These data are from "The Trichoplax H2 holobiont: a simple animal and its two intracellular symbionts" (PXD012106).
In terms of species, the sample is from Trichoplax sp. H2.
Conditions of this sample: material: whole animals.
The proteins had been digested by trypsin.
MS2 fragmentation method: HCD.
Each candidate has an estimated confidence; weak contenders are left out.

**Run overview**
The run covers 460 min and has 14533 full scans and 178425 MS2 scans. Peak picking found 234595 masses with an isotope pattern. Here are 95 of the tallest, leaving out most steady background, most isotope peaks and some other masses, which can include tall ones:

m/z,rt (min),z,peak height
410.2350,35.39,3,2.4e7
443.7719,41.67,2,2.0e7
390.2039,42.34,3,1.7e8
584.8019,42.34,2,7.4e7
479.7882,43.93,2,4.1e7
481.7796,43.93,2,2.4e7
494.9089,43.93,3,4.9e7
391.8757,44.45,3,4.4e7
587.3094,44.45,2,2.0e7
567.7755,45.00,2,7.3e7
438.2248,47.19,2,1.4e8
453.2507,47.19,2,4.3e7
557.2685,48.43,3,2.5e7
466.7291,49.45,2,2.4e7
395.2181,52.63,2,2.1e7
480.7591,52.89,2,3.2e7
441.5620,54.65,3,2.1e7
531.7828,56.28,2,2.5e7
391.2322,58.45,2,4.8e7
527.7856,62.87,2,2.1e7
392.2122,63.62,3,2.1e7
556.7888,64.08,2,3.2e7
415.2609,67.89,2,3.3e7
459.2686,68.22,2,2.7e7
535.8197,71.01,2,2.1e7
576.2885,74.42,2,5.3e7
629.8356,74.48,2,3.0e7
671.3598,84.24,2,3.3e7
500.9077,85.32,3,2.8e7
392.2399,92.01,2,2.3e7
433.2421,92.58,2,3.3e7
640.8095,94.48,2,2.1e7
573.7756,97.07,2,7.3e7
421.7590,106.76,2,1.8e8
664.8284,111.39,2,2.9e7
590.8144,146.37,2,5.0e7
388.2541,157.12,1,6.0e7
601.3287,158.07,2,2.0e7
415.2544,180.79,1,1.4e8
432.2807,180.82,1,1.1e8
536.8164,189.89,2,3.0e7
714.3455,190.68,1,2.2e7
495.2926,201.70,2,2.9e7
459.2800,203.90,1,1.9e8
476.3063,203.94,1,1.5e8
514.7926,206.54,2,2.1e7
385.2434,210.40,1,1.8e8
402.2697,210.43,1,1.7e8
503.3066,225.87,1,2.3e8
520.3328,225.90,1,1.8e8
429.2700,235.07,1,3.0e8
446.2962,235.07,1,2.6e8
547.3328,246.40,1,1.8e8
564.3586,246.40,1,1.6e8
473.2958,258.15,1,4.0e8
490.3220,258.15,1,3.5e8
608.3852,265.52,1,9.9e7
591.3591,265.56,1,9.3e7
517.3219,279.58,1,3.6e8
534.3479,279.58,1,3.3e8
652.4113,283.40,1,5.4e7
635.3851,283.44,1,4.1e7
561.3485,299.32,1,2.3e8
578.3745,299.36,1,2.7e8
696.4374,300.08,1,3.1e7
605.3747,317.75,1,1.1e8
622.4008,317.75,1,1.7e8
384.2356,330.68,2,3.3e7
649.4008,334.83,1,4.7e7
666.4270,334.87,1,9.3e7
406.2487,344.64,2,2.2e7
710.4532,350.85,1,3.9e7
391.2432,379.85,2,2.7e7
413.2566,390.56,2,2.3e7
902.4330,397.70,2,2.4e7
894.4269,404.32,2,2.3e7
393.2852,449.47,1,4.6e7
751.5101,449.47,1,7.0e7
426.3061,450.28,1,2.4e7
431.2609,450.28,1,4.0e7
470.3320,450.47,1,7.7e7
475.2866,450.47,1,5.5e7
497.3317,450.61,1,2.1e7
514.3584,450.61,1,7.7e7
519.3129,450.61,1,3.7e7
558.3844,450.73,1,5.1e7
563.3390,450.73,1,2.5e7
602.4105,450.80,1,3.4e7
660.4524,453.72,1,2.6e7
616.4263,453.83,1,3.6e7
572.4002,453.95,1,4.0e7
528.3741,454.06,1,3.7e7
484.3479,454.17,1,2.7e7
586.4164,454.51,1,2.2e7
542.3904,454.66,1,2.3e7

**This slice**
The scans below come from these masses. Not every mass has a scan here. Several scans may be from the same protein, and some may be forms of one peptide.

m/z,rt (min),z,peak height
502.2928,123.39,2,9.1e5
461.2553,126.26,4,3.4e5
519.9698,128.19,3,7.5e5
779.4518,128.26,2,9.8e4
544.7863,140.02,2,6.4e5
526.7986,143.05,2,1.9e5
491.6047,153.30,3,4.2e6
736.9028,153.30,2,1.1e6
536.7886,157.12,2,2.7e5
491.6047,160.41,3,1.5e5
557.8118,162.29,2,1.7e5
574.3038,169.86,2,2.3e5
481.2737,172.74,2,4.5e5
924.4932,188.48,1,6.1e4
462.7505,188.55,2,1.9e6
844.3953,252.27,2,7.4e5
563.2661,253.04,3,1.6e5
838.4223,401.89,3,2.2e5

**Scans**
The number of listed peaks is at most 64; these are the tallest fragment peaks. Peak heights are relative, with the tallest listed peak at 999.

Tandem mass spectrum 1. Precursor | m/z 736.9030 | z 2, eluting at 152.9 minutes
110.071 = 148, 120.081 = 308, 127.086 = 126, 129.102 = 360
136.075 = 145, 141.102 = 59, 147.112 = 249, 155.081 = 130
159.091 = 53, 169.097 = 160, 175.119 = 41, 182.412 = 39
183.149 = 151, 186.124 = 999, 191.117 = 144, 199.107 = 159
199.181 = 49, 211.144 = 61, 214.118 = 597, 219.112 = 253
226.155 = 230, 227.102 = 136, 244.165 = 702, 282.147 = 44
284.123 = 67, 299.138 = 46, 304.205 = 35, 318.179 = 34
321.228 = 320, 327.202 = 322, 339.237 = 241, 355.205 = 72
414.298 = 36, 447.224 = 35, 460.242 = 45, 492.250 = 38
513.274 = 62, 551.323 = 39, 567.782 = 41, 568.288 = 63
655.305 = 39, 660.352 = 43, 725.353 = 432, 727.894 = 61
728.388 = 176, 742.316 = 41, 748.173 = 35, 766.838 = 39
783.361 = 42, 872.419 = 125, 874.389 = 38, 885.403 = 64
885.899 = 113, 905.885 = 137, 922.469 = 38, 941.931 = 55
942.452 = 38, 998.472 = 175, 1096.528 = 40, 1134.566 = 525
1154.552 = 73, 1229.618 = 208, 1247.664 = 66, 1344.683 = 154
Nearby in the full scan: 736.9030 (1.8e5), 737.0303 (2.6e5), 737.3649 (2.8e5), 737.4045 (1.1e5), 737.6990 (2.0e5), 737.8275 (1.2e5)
Best match: KPLPDYVSISEPK
Confidence: near certain
Competing matches: none
Fragment assignments:
- 244.17: y2
- 1134.57: y10
- 129.10: y1-H2O
- 321.23: b3-H2O
- 147.11: y1
- 339.24: b3
- 226.16: b2
- 1229.62: b11
- 728.39: prec-NH3++
- 1344.68: y12
- 136.08: Y immonium
- 1247.66: y11
- 727.89: prec-H2O++
- 460.24: y4
- 660.35: y6
- 567.78: y10++
- 551.32: b5
Another precursor seems to contribute: NVIIWGNHSSTQFPDASHAK [z=3] - b2 214.12, b3 327.20, y3 355.21, y5 513.27, y7 725.35, y8 872.42

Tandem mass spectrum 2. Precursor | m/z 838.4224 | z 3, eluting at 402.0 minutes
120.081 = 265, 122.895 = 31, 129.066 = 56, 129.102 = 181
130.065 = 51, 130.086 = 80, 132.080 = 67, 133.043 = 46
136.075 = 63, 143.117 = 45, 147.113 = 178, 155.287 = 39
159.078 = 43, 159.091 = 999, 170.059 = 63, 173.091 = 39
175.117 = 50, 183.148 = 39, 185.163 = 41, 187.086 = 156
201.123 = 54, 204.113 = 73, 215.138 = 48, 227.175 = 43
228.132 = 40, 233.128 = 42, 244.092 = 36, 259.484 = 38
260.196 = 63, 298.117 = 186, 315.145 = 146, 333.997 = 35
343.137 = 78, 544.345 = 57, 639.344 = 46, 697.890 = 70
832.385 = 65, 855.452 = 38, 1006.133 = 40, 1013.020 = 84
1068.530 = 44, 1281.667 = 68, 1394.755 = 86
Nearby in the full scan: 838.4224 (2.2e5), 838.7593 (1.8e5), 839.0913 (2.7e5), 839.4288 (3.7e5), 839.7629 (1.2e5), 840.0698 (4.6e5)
Best match: SSWQSDLSEVLEEQTHLGNLLK
Confidence: very likely
Competing matches: none
Fragment assignments:
- 159.09: W immonium
- 129.10: y1-H2O
- 147.11: y1
- 315.15: internal WQ
- 1394.76: y12
- 1013.02: y18++
- 130.09: y1-NH3
- 343.14: b3-H2O
- 697.89: y12++
- 1281.67: y11
- 260.20: y2
- 544.35: y5
- 201.12: internal LS
- 1068.53: y19-NH3++
- 227.18: internal LL
- 228.13: internal NL
- 855.45: y15++

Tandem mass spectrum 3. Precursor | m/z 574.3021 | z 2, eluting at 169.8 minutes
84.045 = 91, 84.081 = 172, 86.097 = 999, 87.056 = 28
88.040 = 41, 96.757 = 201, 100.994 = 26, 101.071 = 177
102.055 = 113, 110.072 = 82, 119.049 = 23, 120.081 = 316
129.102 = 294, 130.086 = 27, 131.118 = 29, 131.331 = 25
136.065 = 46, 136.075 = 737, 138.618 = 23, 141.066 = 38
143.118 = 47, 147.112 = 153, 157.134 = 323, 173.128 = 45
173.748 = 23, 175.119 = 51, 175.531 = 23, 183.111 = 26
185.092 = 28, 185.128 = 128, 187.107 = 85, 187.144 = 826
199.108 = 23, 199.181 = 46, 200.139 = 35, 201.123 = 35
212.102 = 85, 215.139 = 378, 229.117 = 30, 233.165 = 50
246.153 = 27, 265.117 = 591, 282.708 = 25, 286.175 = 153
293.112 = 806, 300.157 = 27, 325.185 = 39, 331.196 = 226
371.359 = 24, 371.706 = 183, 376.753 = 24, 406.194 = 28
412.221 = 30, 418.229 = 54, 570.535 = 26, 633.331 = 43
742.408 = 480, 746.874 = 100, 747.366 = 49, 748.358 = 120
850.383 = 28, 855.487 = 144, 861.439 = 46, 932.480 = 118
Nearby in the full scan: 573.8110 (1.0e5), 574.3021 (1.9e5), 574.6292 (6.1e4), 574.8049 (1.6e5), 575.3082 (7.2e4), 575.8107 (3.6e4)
Best match: YELPNLSPSK
Confidence: near certain
Competing matches: none
Fragment assignments:
- 86.10: L/I immonium
- 293.11: b2
- 136.08: Y immonium
- 265.12: a2
- 742.41: y7
- 129.10: y1-H2O
- 331.20: y3
- 371.71: y7++
- 84.08: K-NH3 immonium
- 147.11: y1
- 855.49: y8
- 102.06: E immonium
- 84.05: E-H2O immonium
- 212.10: internal PN
- 418.23: y4
- 173.13: internal LS-CO
- 325.19: internal LPN
- 201.12: internal LS
- 412.22: internal PNLS
- 185.09: internal SP
- 87.06: N immonium
- 406.19: b3
- 130.09: y1-NH3
- 183.11: internal LS-H2O

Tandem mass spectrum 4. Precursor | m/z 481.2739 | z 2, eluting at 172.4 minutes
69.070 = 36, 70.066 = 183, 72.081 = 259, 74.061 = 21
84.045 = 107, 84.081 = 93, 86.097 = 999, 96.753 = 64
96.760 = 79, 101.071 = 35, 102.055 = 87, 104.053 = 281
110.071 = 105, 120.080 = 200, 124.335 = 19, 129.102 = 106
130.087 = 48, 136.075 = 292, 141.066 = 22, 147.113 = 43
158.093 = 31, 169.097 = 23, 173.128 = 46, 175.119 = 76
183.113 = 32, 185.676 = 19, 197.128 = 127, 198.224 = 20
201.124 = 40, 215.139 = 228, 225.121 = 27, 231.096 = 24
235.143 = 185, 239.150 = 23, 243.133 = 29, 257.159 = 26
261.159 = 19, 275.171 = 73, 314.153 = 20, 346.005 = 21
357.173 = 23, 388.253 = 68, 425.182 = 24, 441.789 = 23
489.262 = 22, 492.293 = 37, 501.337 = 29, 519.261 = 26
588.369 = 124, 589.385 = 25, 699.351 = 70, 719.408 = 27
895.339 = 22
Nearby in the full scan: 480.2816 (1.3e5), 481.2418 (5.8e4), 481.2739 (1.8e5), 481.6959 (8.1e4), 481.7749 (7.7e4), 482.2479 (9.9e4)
Best match: ELMSLIQK
Confidence: near certain
Competing matches: none
Fragment assignments:
- 86.10: L/I immonium
- 104.05: M immonium
- 215.14: a2
- 588.37: y5
- 84.05: E-H2O immonium
- 129.10: y1-H2O
- 84.08: K-NH3 immonium
- 102.06: a1
- 275.17: y2
- 388.25: y3
- 130.09: y1-NH3
- 173.13: internal SL-CO
- 147.11: y1
- 201.12: internal SL
- 101.07: Q immonium
- 183.11: internal SL-H2O
- 501.34: y4
- 243.13: b2
- 719.41: y6
- 225.12: b2-H2O
- 257.16: y2-H2O

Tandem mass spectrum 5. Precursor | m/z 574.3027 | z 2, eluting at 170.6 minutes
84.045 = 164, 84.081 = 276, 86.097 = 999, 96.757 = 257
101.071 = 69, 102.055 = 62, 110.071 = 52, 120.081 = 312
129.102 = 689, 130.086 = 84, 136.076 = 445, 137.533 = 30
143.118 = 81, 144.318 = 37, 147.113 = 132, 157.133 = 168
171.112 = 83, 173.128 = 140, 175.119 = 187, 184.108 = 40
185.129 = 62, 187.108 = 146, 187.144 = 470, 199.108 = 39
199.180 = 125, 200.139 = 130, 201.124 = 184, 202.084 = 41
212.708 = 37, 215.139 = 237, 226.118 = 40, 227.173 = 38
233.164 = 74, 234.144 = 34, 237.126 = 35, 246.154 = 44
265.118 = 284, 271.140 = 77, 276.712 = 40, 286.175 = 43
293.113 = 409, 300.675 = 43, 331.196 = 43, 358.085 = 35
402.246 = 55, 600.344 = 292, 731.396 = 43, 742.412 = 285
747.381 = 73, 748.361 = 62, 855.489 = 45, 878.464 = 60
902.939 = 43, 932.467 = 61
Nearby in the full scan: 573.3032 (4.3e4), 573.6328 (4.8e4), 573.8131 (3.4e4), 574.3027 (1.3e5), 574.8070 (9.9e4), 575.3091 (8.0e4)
Same precursor as scan 3. The peaks in common include scan 3's b2, y1, y3, y7 and y8.
Best match: YELPNLSPSK
Confidence: near certain
Competing matches: none
Fragment assignments:
- 86.10: L/I immonium
- 129.10: y1-H2O
- 136.08: Y immonium
- 293.11: b2
- 742.41: y7
- 265.12: a2
- 84.08: K-NH3 immonium
- 84.05: E-H2O immonium
- 147.11: y1
- 130.09: y1-NH3
- 102.06: E immonium
- 855.49: y8
- 331.20: y3
- 234.14: y2

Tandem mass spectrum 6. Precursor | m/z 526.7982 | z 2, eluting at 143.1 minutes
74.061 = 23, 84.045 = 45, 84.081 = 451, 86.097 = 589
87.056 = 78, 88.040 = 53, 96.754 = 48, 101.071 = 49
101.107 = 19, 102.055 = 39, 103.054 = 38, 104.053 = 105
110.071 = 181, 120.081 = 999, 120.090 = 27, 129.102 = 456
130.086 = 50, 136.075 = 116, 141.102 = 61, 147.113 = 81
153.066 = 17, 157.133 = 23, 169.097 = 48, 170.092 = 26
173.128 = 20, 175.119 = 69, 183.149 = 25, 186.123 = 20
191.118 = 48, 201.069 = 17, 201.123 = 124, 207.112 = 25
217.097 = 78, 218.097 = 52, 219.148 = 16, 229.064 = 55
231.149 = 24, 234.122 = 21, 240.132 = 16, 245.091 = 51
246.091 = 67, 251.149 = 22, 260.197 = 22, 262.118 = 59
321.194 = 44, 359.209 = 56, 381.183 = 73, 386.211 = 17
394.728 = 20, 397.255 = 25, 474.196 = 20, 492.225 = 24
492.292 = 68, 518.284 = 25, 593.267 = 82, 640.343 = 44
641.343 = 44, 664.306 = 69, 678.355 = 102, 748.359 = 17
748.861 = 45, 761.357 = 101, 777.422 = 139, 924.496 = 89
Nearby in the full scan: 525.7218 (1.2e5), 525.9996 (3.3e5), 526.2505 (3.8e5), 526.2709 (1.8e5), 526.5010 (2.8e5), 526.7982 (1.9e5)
Best match: KFVADGIFR
Confidence: near certain
Competing matches: none
Fragment assignments:
- 120.08: F immonium
- 86.10: L/I immonium
- 84.08: K-NH3 immonium
- 777.42: y7
- 678.36: y6
- 924.50: y8
- 175.12: y1
- 492.29: y4
- 88.04: D immonium
- 518.28: prec-NH3++
- 101.11: a1

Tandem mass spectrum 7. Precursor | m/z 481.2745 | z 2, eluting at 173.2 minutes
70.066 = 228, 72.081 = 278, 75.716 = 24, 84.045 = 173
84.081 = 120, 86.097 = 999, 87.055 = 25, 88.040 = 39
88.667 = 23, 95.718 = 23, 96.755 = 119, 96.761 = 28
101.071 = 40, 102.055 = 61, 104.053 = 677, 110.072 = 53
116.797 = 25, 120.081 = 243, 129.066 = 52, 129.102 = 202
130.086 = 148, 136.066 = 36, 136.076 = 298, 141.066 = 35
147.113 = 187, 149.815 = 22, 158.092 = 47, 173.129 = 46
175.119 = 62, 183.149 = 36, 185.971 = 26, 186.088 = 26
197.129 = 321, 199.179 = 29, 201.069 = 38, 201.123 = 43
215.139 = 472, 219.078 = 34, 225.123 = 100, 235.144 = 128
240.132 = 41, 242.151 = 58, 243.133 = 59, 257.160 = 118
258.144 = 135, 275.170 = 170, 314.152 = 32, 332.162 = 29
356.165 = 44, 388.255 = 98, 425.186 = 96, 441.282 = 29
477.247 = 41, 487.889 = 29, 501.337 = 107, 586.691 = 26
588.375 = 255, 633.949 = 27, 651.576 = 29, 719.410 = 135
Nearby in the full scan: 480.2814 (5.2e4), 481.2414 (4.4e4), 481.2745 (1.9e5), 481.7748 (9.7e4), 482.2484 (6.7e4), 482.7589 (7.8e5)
Same precursor as scan 4. Shared peaks include scan 4's b2, y1, y2, y3, y4, y5 and y6.
Best match: ELMSLIQK
Confidence: near certain
Competing matches: none
Fragment assignments:
- 86.10: L/I immonium
- 104.05: M immonium
- 215.14: a2
- 588.38: y5
- 129.10: y1-H2O
- 147.11: y1
- 84.05: E-H2O immonium
- 275.17: y2
- 130.09: y1-NH3
- 719.41: y6
- 258.14: y2-NH3
- 84.08: K-NH3 immonium
- 257.16: y2-H2O
- 501.34: y4
- 225.12: b2-H2O
- 388.26: y3
- 102.06: a1
- 243.13: b2
- 242.15: internal IQ
- 173.13: internal SL-CO
- 356.17: b3-H2O
- 201.12: internal SL
- 101.07: Q immonium
- 201.07: internal MS-H2O
- 219.08: internal MS
- 314.15: internal LMS-H2O
- 332.16: internal LMS

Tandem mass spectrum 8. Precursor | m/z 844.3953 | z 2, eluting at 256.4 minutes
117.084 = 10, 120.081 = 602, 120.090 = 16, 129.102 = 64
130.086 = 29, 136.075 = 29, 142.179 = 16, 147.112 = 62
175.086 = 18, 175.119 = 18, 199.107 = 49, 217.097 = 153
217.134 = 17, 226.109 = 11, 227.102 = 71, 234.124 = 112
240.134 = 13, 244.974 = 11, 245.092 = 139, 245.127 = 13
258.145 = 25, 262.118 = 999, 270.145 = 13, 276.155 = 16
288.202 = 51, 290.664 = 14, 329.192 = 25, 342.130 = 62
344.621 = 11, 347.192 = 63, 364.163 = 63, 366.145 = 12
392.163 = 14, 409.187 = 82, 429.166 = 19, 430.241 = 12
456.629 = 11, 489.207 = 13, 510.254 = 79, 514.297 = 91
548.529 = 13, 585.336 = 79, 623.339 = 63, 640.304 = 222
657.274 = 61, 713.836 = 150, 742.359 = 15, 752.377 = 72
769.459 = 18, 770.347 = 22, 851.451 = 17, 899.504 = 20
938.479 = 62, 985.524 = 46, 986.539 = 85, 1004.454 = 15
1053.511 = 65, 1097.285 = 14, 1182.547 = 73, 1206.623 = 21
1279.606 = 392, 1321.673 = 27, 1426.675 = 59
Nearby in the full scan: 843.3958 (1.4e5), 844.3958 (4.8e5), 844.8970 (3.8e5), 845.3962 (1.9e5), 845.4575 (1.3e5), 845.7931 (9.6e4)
Best match: FNFPEDSVEIYAEK
Confidence: near certain
Competing matches: none
Fragment assignments:
- 262.12: b2
- 120.08: F immonium
- 1279.61: y11
- 640.30: y11++
- 713.84: y12++
- 245.09: b2-NH3
- 234.12: a2
- 409.19: b3
- 510.25: y4
- 1182.55: y10
- 752.38: y6
- 227.10: internal PE
- 1053.51: y9
- 129.10: y1-H2O
- 623.34: y5
- 347.19: y3
- 938.48: y8
- 147.11: y1
- 342.13: internal PED
- 657.27: internal PEDSVE
- 1426.68: y12
- 199.11: internal PE-CO
- 136.08: Y immonium
- 130.09: y1-NH3
- 258.15: y2-H2O
- 217.13: internal FP-CO
- 851.45: y7
- 276.16: y2
- 392.16: b3-NH3
- 489.21: b4-NH3
- 245.13: internal FP

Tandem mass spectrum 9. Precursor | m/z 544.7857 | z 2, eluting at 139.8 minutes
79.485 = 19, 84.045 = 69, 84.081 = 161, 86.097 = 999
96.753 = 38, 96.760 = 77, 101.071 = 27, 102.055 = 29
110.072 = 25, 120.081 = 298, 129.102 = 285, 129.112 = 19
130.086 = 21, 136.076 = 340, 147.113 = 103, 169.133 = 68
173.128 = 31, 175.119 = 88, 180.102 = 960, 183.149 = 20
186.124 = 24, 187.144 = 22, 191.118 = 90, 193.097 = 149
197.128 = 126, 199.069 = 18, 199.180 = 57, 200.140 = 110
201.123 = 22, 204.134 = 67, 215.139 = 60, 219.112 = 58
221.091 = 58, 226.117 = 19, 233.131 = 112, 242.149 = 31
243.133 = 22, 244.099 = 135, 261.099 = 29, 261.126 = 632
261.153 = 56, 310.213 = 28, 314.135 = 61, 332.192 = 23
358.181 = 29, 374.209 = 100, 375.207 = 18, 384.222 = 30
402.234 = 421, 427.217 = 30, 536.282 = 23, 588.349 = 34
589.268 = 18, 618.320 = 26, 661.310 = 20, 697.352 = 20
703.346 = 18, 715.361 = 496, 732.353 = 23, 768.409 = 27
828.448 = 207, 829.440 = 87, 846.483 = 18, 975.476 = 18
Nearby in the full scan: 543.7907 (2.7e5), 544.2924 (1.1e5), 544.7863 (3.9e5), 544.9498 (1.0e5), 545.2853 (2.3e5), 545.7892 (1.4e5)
Best match: IM[Oxidation]LPTDPTGK
Confidence: near certain
Competing matches: none
Fragment assignments:
- 86.10: L/I immonium
- 261.13: b2
- 715.36: y7
- 402.23: y4
- 129.10: y1-H2O
- 828.45: y8
- 84.08: K-NH3 immonium
- 197.13: b2-CH4SO
- 233.13: a2
- 147.11: y1
- 374.21: b3
- 204.13: y2
- 314.14: internal PTD
- 427.22: internal LPTD
- 384.22: y4-H2O
- 358.18: y7++
- 310.21: b3-CH4SO
- 186.12: y2-H2O
- 130.09: y1-NH3
- 697.35: y7-H2O
- 975.48: y9

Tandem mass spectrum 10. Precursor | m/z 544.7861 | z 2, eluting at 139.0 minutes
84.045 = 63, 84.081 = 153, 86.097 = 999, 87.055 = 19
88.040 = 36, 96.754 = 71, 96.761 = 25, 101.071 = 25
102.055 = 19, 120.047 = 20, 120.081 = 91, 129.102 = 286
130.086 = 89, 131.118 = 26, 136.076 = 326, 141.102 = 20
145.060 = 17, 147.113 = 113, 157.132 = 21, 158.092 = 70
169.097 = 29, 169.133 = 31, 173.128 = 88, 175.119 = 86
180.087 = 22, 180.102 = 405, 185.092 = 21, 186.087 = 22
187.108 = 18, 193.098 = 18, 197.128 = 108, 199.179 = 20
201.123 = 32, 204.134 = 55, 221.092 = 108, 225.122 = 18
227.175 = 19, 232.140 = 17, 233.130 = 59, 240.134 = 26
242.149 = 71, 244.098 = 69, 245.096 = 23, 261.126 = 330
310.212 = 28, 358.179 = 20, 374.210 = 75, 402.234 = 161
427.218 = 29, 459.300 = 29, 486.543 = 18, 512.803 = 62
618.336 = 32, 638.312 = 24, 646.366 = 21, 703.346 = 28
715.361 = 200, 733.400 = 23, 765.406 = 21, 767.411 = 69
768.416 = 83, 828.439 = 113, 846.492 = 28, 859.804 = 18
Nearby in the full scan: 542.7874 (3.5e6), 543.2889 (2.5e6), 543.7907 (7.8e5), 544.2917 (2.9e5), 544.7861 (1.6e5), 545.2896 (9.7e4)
The same precursor as scan 9. The peaks in common include scan 9's b2, b3, y1, y2, y4, y7 and y8.
Best match: IM[Oxidation]LPTDPTGK
Confidence: near certain
Competing matches: none
Fragment assignments:
- 86.10: L/I immonium
- 261.13: b2
- 129.10: y1-H2O
- 715.36: y7
- 402.23: y4
- 84.08: K-NH3 immonium
- 147.11: y1
- 828.44: y8
- 197.13: b2-CH4SO
- 130.09: y1-NH3
- 374.21: b3
- 233.13: a2
- 204.13: y2
- 88.04: D immonium
- 427.22: internal LPTD
- 310.21: b3-CH4SO
- 358.18: internal M[Oxidation]LP
- 187.11: y2-NH3

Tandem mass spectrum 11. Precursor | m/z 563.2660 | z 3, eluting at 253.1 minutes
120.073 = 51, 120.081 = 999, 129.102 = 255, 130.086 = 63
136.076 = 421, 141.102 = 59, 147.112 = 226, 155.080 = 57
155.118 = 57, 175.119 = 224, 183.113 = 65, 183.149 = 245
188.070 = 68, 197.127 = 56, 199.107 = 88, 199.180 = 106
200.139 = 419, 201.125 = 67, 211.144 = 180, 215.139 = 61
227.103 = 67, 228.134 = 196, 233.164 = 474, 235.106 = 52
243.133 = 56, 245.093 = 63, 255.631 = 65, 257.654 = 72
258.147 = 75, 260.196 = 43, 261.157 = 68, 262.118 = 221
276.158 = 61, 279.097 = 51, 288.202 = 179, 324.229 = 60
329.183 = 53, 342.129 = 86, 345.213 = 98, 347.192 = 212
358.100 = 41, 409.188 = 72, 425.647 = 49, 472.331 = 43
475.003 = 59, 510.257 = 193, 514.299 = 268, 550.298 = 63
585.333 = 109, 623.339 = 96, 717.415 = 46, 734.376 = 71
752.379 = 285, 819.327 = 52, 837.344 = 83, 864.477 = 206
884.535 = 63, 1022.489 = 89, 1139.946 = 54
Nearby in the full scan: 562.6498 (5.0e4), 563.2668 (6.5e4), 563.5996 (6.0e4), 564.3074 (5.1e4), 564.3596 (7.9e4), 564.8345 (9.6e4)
Same neutral mass as scan 8, at another charge, but 3 min earlier. Shared peaks include that scan's b2, b3, y1, y2, y3, y4, y5 and y6.
Best match: FNFPEDSVEIYAEK
Confidence: near certain
Competing matches: none
Fragment assignments:
- 120.08: F immonium
- 136.08: Y immonium
- 752.38: y6
- 129.10: y1-H2O
- 147.11: y1
- 262.12: b2
- 347.19: y3
- 510.26: y4
- 623.34: y5
- 199.11: internal PE-CO
- 342.13: internal PED
- 837.34: b7
- 258.15: y2-H2O
- 409.19: b3
- 734.38: y6-H2O
- 227.10: internal PE
- 255.63: y4++
- 130.09: y1-NH3
- 245.09: b2-NH3
- 276.16: y2
- 215.14: internal EI-CO
- 243.13: internal EI
- 329.18: y3-H2O
- 819.33: b7-H2O
- 235.11: internal YA

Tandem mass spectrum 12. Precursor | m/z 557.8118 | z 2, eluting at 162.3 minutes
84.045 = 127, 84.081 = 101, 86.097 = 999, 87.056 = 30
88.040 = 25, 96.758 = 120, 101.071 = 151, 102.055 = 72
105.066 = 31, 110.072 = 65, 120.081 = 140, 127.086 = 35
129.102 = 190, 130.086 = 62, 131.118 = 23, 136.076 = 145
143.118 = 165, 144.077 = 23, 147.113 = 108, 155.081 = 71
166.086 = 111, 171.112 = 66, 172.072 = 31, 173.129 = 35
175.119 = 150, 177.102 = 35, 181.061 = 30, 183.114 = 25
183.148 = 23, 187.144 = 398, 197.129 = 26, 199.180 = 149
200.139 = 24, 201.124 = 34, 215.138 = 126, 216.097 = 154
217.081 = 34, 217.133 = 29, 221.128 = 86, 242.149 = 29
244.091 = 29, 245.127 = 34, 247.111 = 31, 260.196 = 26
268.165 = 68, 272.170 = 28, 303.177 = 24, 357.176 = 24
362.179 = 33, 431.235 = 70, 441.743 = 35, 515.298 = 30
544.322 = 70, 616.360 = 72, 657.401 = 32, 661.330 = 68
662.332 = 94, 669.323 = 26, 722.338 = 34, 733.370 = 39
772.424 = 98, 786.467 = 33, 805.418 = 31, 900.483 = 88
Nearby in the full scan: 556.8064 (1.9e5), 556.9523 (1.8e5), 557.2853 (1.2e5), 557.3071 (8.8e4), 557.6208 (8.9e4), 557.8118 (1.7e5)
Best match: TLQDLIQQR
Confidence: near certain
Competing matches: none
Fragment assignments:
- 86.10: L/I immonium
- 187.14: a2
- 101.07: Q immonium
- 175.12: y1
- 84.05: Q-NH3 immonium
- 215.14: b2
- 772.42: y6
- 900.48: y7
- 431.24: y3
- 544.32: y4
- 441.74: y7-H2O++
- 657.40: y5
- 197.13: b2-H2O
- 88.04: D immonium
- 303.18: y2
- 357.18: internal LQD

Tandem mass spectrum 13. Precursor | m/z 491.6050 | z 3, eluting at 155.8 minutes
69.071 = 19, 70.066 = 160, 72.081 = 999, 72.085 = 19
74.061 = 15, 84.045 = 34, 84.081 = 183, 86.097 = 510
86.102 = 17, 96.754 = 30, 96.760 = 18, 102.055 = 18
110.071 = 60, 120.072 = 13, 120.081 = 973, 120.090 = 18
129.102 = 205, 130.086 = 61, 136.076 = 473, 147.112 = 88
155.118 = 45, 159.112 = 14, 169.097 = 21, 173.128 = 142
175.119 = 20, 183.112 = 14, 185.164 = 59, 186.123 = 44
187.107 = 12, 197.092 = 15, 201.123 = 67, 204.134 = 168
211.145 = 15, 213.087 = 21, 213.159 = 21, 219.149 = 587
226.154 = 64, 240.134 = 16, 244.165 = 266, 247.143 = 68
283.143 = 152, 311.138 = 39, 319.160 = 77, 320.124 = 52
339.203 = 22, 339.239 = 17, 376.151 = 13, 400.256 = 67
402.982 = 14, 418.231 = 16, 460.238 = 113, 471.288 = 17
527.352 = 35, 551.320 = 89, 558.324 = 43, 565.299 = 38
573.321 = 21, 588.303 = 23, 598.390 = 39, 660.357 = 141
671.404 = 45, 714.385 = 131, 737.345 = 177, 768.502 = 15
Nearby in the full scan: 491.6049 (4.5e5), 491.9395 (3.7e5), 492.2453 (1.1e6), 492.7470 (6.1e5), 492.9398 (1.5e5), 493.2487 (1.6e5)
The same neutral mass as scan 1, in a different charge state, but 3 min later. Recurring here: scan 1's b2, b3, b5, y1, y2, y4 and y6.
Best match: KPLPDYVSISEPK
Confidence: near certain
Competing matches: none
Fragment assignments:
- 72.08: V immonium
- 86.10: L/I immonium
- 136.08: Y immonium
- 244.17: y2
- 129.10: y1-H2O
- 84.08: K-NH3 immonium
- 70.07: P immonium
- 173.13: internal SI-CO
- 660.36: y6
- 714.39: b6
- 460.24: y4
- 551.32: b5
- 147.11: y1
- 201.12: internal SI
- 226.15: b2
- 130.09: y1-NH3
- 84.05: E-H2O immonium
- 213.09: internal PD
- 573.32: y5
- 102.06: E immonium
- 339.24: b3
- 74.06: y1++
- 211.15: internal PL
- 183.11: internal SI-H2O
- 376.15: internal PDY
- 187.11: y3++
Another precursor seems to contribute: YFISAPVGK [z=2] - y2 204.13, b2 311.14, y4 400.26, y5 471.29, y6 558.32, y7 671.40

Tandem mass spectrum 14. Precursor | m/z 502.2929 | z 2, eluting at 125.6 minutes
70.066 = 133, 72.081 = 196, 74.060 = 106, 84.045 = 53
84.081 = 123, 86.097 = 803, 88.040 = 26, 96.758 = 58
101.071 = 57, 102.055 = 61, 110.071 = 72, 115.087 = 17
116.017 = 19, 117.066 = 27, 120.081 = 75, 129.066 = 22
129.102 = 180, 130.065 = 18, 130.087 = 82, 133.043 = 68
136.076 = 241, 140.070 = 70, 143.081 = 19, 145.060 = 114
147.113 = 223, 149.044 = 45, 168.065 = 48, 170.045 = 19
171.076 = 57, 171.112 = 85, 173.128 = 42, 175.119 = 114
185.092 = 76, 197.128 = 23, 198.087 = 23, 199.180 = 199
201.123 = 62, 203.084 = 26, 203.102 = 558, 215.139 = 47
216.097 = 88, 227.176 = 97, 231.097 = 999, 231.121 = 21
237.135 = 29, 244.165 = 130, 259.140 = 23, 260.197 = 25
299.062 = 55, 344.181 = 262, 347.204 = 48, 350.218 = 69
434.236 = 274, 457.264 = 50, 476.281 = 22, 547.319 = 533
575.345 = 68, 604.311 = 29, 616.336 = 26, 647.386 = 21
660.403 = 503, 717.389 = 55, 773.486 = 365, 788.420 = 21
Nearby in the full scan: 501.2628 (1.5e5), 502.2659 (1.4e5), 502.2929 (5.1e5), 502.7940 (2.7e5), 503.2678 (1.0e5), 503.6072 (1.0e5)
Best match: TEIIISATR
Confidence: near certain
Competing matches: none
Fragment assignments:
- 231.10: b2
- 86.10: L/I immonium
- 203.10: a2
- 547.32: y5
- 660.40: y6
- 773.49: y7
- 434.24: y4
- 344.18: b3
- 199.18: internal II-CO
- 175.12: y1
- 74.06: a1
- 227.18: internal II
- 201.12: internal IS
- 102.06: E immonium
- 84.05: E-H2O immonium
- 457.26: b4
- 347.20: y3
- 173.13: internal IS-CO
- 259.14: y2-NH3

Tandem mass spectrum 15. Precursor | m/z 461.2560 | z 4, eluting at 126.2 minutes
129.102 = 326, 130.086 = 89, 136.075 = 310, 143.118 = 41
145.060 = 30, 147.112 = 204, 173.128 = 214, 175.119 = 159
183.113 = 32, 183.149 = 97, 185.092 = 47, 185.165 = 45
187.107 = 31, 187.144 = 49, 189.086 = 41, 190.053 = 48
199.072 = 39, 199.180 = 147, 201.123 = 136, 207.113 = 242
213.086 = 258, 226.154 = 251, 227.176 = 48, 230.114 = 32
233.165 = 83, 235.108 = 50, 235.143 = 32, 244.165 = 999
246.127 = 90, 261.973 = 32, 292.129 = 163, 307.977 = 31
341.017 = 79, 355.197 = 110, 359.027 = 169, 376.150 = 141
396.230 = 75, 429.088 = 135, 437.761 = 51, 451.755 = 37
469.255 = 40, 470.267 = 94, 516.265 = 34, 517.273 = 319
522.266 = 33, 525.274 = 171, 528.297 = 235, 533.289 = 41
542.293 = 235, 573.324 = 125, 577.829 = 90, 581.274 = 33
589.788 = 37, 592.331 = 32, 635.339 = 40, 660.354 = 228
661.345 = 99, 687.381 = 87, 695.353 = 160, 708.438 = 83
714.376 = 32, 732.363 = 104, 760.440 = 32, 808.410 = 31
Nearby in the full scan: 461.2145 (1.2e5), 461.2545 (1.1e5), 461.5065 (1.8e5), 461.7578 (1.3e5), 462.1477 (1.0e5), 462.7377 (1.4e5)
Relative to scan 13, this peptide measures about 369.20 Da heavier. Recurring here: that scan's y1, y2, y3++, y5 and y6. Shifted by that mass: scan 13's b3 to 708.44 (b7 here).
Best match: SGPKKPLPDYVSISEPK
Confidence: near certain
Competing matches: none
Fragment assignments:
- 244.17: y2
- 129.10: y1-H2O
- 136.08: Y immonium
- 226.15: y2-H2O
- 542.29: b10++
- 660.35: y6
- 147.11: y1
- 376.15: internal PDY
- 573.32: y5
- 355.20: y3-H2O
- 130.09: y1-NH3
- 708.44: b7
- 533.29: b10-H2O++
- 635.34: b12++
- 451.76: b9-H2O++
- 187.11: y3++
- 145.06: b2

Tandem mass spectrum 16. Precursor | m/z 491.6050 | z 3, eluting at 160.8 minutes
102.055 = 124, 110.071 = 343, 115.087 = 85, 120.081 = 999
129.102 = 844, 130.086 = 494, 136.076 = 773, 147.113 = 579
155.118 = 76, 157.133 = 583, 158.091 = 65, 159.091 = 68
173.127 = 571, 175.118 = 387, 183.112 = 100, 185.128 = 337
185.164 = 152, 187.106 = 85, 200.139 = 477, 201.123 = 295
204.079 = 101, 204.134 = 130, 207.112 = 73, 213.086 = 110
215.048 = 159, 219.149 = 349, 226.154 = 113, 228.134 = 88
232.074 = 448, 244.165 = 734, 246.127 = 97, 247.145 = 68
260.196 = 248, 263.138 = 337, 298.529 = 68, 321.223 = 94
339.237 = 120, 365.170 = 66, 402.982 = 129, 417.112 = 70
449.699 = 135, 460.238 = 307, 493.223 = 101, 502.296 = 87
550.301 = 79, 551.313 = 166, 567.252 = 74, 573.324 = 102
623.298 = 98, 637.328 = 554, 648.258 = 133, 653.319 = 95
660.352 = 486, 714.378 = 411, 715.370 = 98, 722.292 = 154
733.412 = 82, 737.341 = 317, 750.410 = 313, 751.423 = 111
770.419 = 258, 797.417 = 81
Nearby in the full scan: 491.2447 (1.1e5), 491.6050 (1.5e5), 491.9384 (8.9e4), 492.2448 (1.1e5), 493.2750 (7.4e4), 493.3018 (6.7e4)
Same precursor as scan 13, but 5 min later. Shared peaks include scan 13's b5, b6, y1, y2, y3++, y4, y5 and y6.
Best match: KPLPDYVSISEPK
Confidence: near certain
Competing matches: none
Fragment assignments:
- 129.10: y1-H2O
- 136.08: Y immonium
- 244.17: y2
- 147.11: y1
- 130.09: y1-NH3
- 660.35: y6
- 714.38: b6
- 460.24: y4
- 551.31: b5
- 102.06: E immonium
- 339.24: b3
- 226.15: b2
- 573.32: y5
- 321.22: b3-H2O
- 187.11: y3++

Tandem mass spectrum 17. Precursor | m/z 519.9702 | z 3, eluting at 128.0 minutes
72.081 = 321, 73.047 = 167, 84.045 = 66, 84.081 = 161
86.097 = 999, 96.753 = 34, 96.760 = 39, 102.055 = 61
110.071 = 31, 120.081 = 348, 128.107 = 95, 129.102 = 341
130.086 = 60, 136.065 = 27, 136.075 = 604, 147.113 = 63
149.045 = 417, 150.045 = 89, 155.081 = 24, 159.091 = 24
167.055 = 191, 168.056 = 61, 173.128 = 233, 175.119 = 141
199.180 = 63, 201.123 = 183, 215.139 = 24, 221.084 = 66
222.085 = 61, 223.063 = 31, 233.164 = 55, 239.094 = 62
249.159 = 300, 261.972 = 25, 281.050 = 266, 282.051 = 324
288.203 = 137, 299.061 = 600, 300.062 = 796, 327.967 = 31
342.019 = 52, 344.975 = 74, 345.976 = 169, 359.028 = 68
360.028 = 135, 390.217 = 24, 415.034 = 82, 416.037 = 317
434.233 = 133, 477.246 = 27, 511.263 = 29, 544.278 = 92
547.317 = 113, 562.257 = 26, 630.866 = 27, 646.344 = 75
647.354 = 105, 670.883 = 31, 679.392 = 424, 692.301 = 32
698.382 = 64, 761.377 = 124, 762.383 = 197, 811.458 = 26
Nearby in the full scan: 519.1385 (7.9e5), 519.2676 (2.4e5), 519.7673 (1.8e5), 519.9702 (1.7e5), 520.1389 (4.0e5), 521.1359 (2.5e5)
Against scan 14, this peptide measures about 554.32 Da heavier. Recurring here: that scan's y1, y4 and y5.
Best match: VTPTRTEIIISATR
Confidence: very likely
Competing matches: none
Fragment assignments:
- 86.10: L/I immonium
- 679.39: y12++
- 72.08: V immonium
- 173.13: a2
- 201.12: b2
- 175.12: y1
- 434.23: y4
- 547.32: y5
- 84.05: E-H2O immonium
- 698.38: internal PTRTEI
- 102.06: E immonium
- 670.88: y12-NH3++
- 630.87: y11++

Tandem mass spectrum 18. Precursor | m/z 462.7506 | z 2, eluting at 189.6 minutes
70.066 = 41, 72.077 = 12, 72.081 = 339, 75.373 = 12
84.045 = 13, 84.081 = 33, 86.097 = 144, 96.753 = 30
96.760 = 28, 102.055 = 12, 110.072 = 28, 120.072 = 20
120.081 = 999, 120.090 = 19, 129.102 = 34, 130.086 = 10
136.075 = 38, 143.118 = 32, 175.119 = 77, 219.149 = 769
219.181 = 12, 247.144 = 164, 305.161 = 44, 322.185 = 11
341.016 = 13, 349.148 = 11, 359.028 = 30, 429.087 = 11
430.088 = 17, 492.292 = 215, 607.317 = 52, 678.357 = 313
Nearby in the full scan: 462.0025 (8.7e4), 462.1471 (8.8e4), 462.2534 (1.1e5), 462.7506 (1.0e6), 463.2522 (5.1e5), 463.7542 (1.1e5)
Relative to scan 6, this peptide measures about 128.10 Da lighter. Shared peaks include scan 6's y1, y4 and y6.
Best match: FVADGIFR
Confidence: near certain
Competing matches: none
Fragment assignments:
- 120.08: F immonium
- 219.15: a2
- 72.08: V immonium
- 678.36: y6
- 492.29: y4
- 247.14: b2
- 86.10: L/I immonium
- 175.12: y1
- 607.32: y5
- 305.16: y2-NH3
- 322.19: y2

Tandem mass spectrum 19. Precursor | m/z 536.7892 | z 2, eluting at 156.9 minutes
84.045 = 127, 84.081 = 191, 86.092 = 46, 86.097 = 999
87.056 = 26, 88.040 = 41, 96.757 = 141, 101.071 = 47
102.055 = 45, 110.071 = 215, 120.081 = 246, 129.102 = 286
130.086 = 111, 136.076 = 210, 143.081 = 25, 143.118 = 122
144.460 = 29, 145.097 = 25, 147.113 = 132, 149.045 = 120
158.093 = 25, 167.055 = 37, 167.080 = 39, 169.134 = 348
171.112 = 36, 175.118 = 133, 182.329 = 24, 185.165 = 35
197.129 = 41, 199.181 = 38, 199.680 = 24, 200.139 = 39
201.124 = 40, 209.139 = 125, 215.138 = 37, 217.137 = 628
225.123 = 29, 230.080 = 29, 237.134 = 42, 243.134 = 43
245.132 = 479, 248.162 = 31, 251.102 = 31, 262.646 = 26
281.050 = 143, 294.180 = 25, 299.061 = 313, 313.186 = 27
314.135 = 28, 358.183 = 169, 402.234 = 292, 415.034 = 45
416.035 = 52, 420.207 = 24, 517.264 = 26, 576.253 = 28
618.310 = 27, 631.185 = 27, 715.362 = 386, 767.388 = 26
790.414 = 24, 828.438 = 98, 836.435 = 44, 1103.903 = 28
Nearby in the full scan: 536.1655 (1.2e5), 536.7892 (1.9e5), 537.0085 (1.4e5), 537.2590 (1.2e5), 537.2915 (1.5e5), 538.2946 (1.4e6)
Against scan 9, this peptide measures about 15.99 Da lighter. Shared peaks include that scan's y1, y4, y7, y7++ and y8. Moved by the same mass: that scan's b2 to 245.13.
Best match: IMLPTDPTGK
Confidence: near certain
Competing matches: none
Fragment assignments:
- 86.10: L/I immonium
- 217.14: a2
- 245.13: b2
- 715.36: y7
- 402.23: y4
- 129.10: y1-H2O
- 84.08: K-NH3 immonium
- 358.18: y7++
- 147.11: y1
- 130.09: y1-NH3
- 828.44: y8
- 88.04: D immonium
- 314.14: internal PTD
- 618.31: y6
- 517.26: y5

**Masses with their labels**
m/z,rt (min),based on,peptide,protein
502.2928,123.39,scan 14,TEIIISATR,"30S ribosomal protein S3, chloroplastic (B3S7B3)"
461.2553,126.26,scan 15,SGPKKPLPDYVSISEPK,"30S ribosomal protein S3, chloroplastic (B3S7B3)"
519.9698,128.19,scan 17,VTPTRTEIIISATR,"30S ribosomal protein S3, chloroplastic (B3S7B3)"
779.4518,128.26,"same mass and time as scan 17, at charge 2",VTPTRTEIIISATR,"30S ribosomal protein S3, chloroplastic (B3S7B3)"
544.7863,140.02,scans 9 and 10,IM[Oxidation]LPTDPTGK,"30S ribosomal protein S3, chloroplastic (B3S7B3)"
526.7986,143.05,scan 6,KFVADGIFR,"30S ribosomal protein S3, chloroplastic (B3S7B3)"
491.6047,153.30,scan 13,KPLPDYVSISEPK,"30S ribosomal protein S3, chloroplastic (B3S7B3)"
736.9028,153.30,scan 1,KPLPDYVSISEPK,"30S ribosomal protein S3, chloroplastic (B3S7B3)"
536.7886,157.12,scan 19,IMLPTDPTGK,"30S ribosomal protein S3, chloroplastic (B3S7B3)"
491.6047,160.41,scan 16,KPLPDYVSISEPK,"30S ribosomal protein S3, chloroplastic (B3S7B3)"
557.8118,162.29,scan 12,TLQDLIQQR,Uncharacterized protein (B3RIY0)
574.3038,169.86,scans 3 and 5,YELPNLSPSK,Uncharacterized protein (B3RIY0)
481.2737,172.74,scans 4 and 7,ELMSLIQK,"30S ribosomal protein S3, chloroplastic (B3S7B3)"
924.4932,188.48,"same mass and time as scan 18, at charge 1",FVADGIFR,"30S ribosomal protein S3, chloroplastic (B3S7B3)"
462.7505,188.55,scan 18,FVADGIFR,"30S ribosomal protein S3, chloroplastic (B3S7B3)"
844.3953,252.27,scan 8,FNFPEDSVEIYAEK,"30S ribosomal protein S3, chloroplastic (B3S7B3)"
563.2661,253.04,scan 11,FNFPEDSVEIYAEK,"30S ribosomal protein S3, chloroplastic (B3S7B3)"
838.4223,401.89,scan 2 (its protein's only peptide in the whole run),SSWQSDLSEVLEEQTHLGNLLK,Uncharacterized protein (B3RLP1) (rests on one peptide)

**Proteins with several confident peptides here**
- Scans 1, 4, 6, 7, 8, 9, 10, 11, 13, 14, 15, 16, 17, 18 and 19: 9 peptides of 30S ribosomal protein S3, chloroplastic (TRIADDRAFT_38207, B3S7B3, Trichoplax adhaerens). These scans cover residues 11-19, 42-55, 69-76, 78-91 and 189-215 of its 228 residues.
- Scans 3, 5 and 12: 2 peptides of Uncharacterized protein (TRIADDRAFT_36890, B3RIY0, Trichoplax adhaerens). These scans cover residues 185-194 and 223-231 of its 309 residues.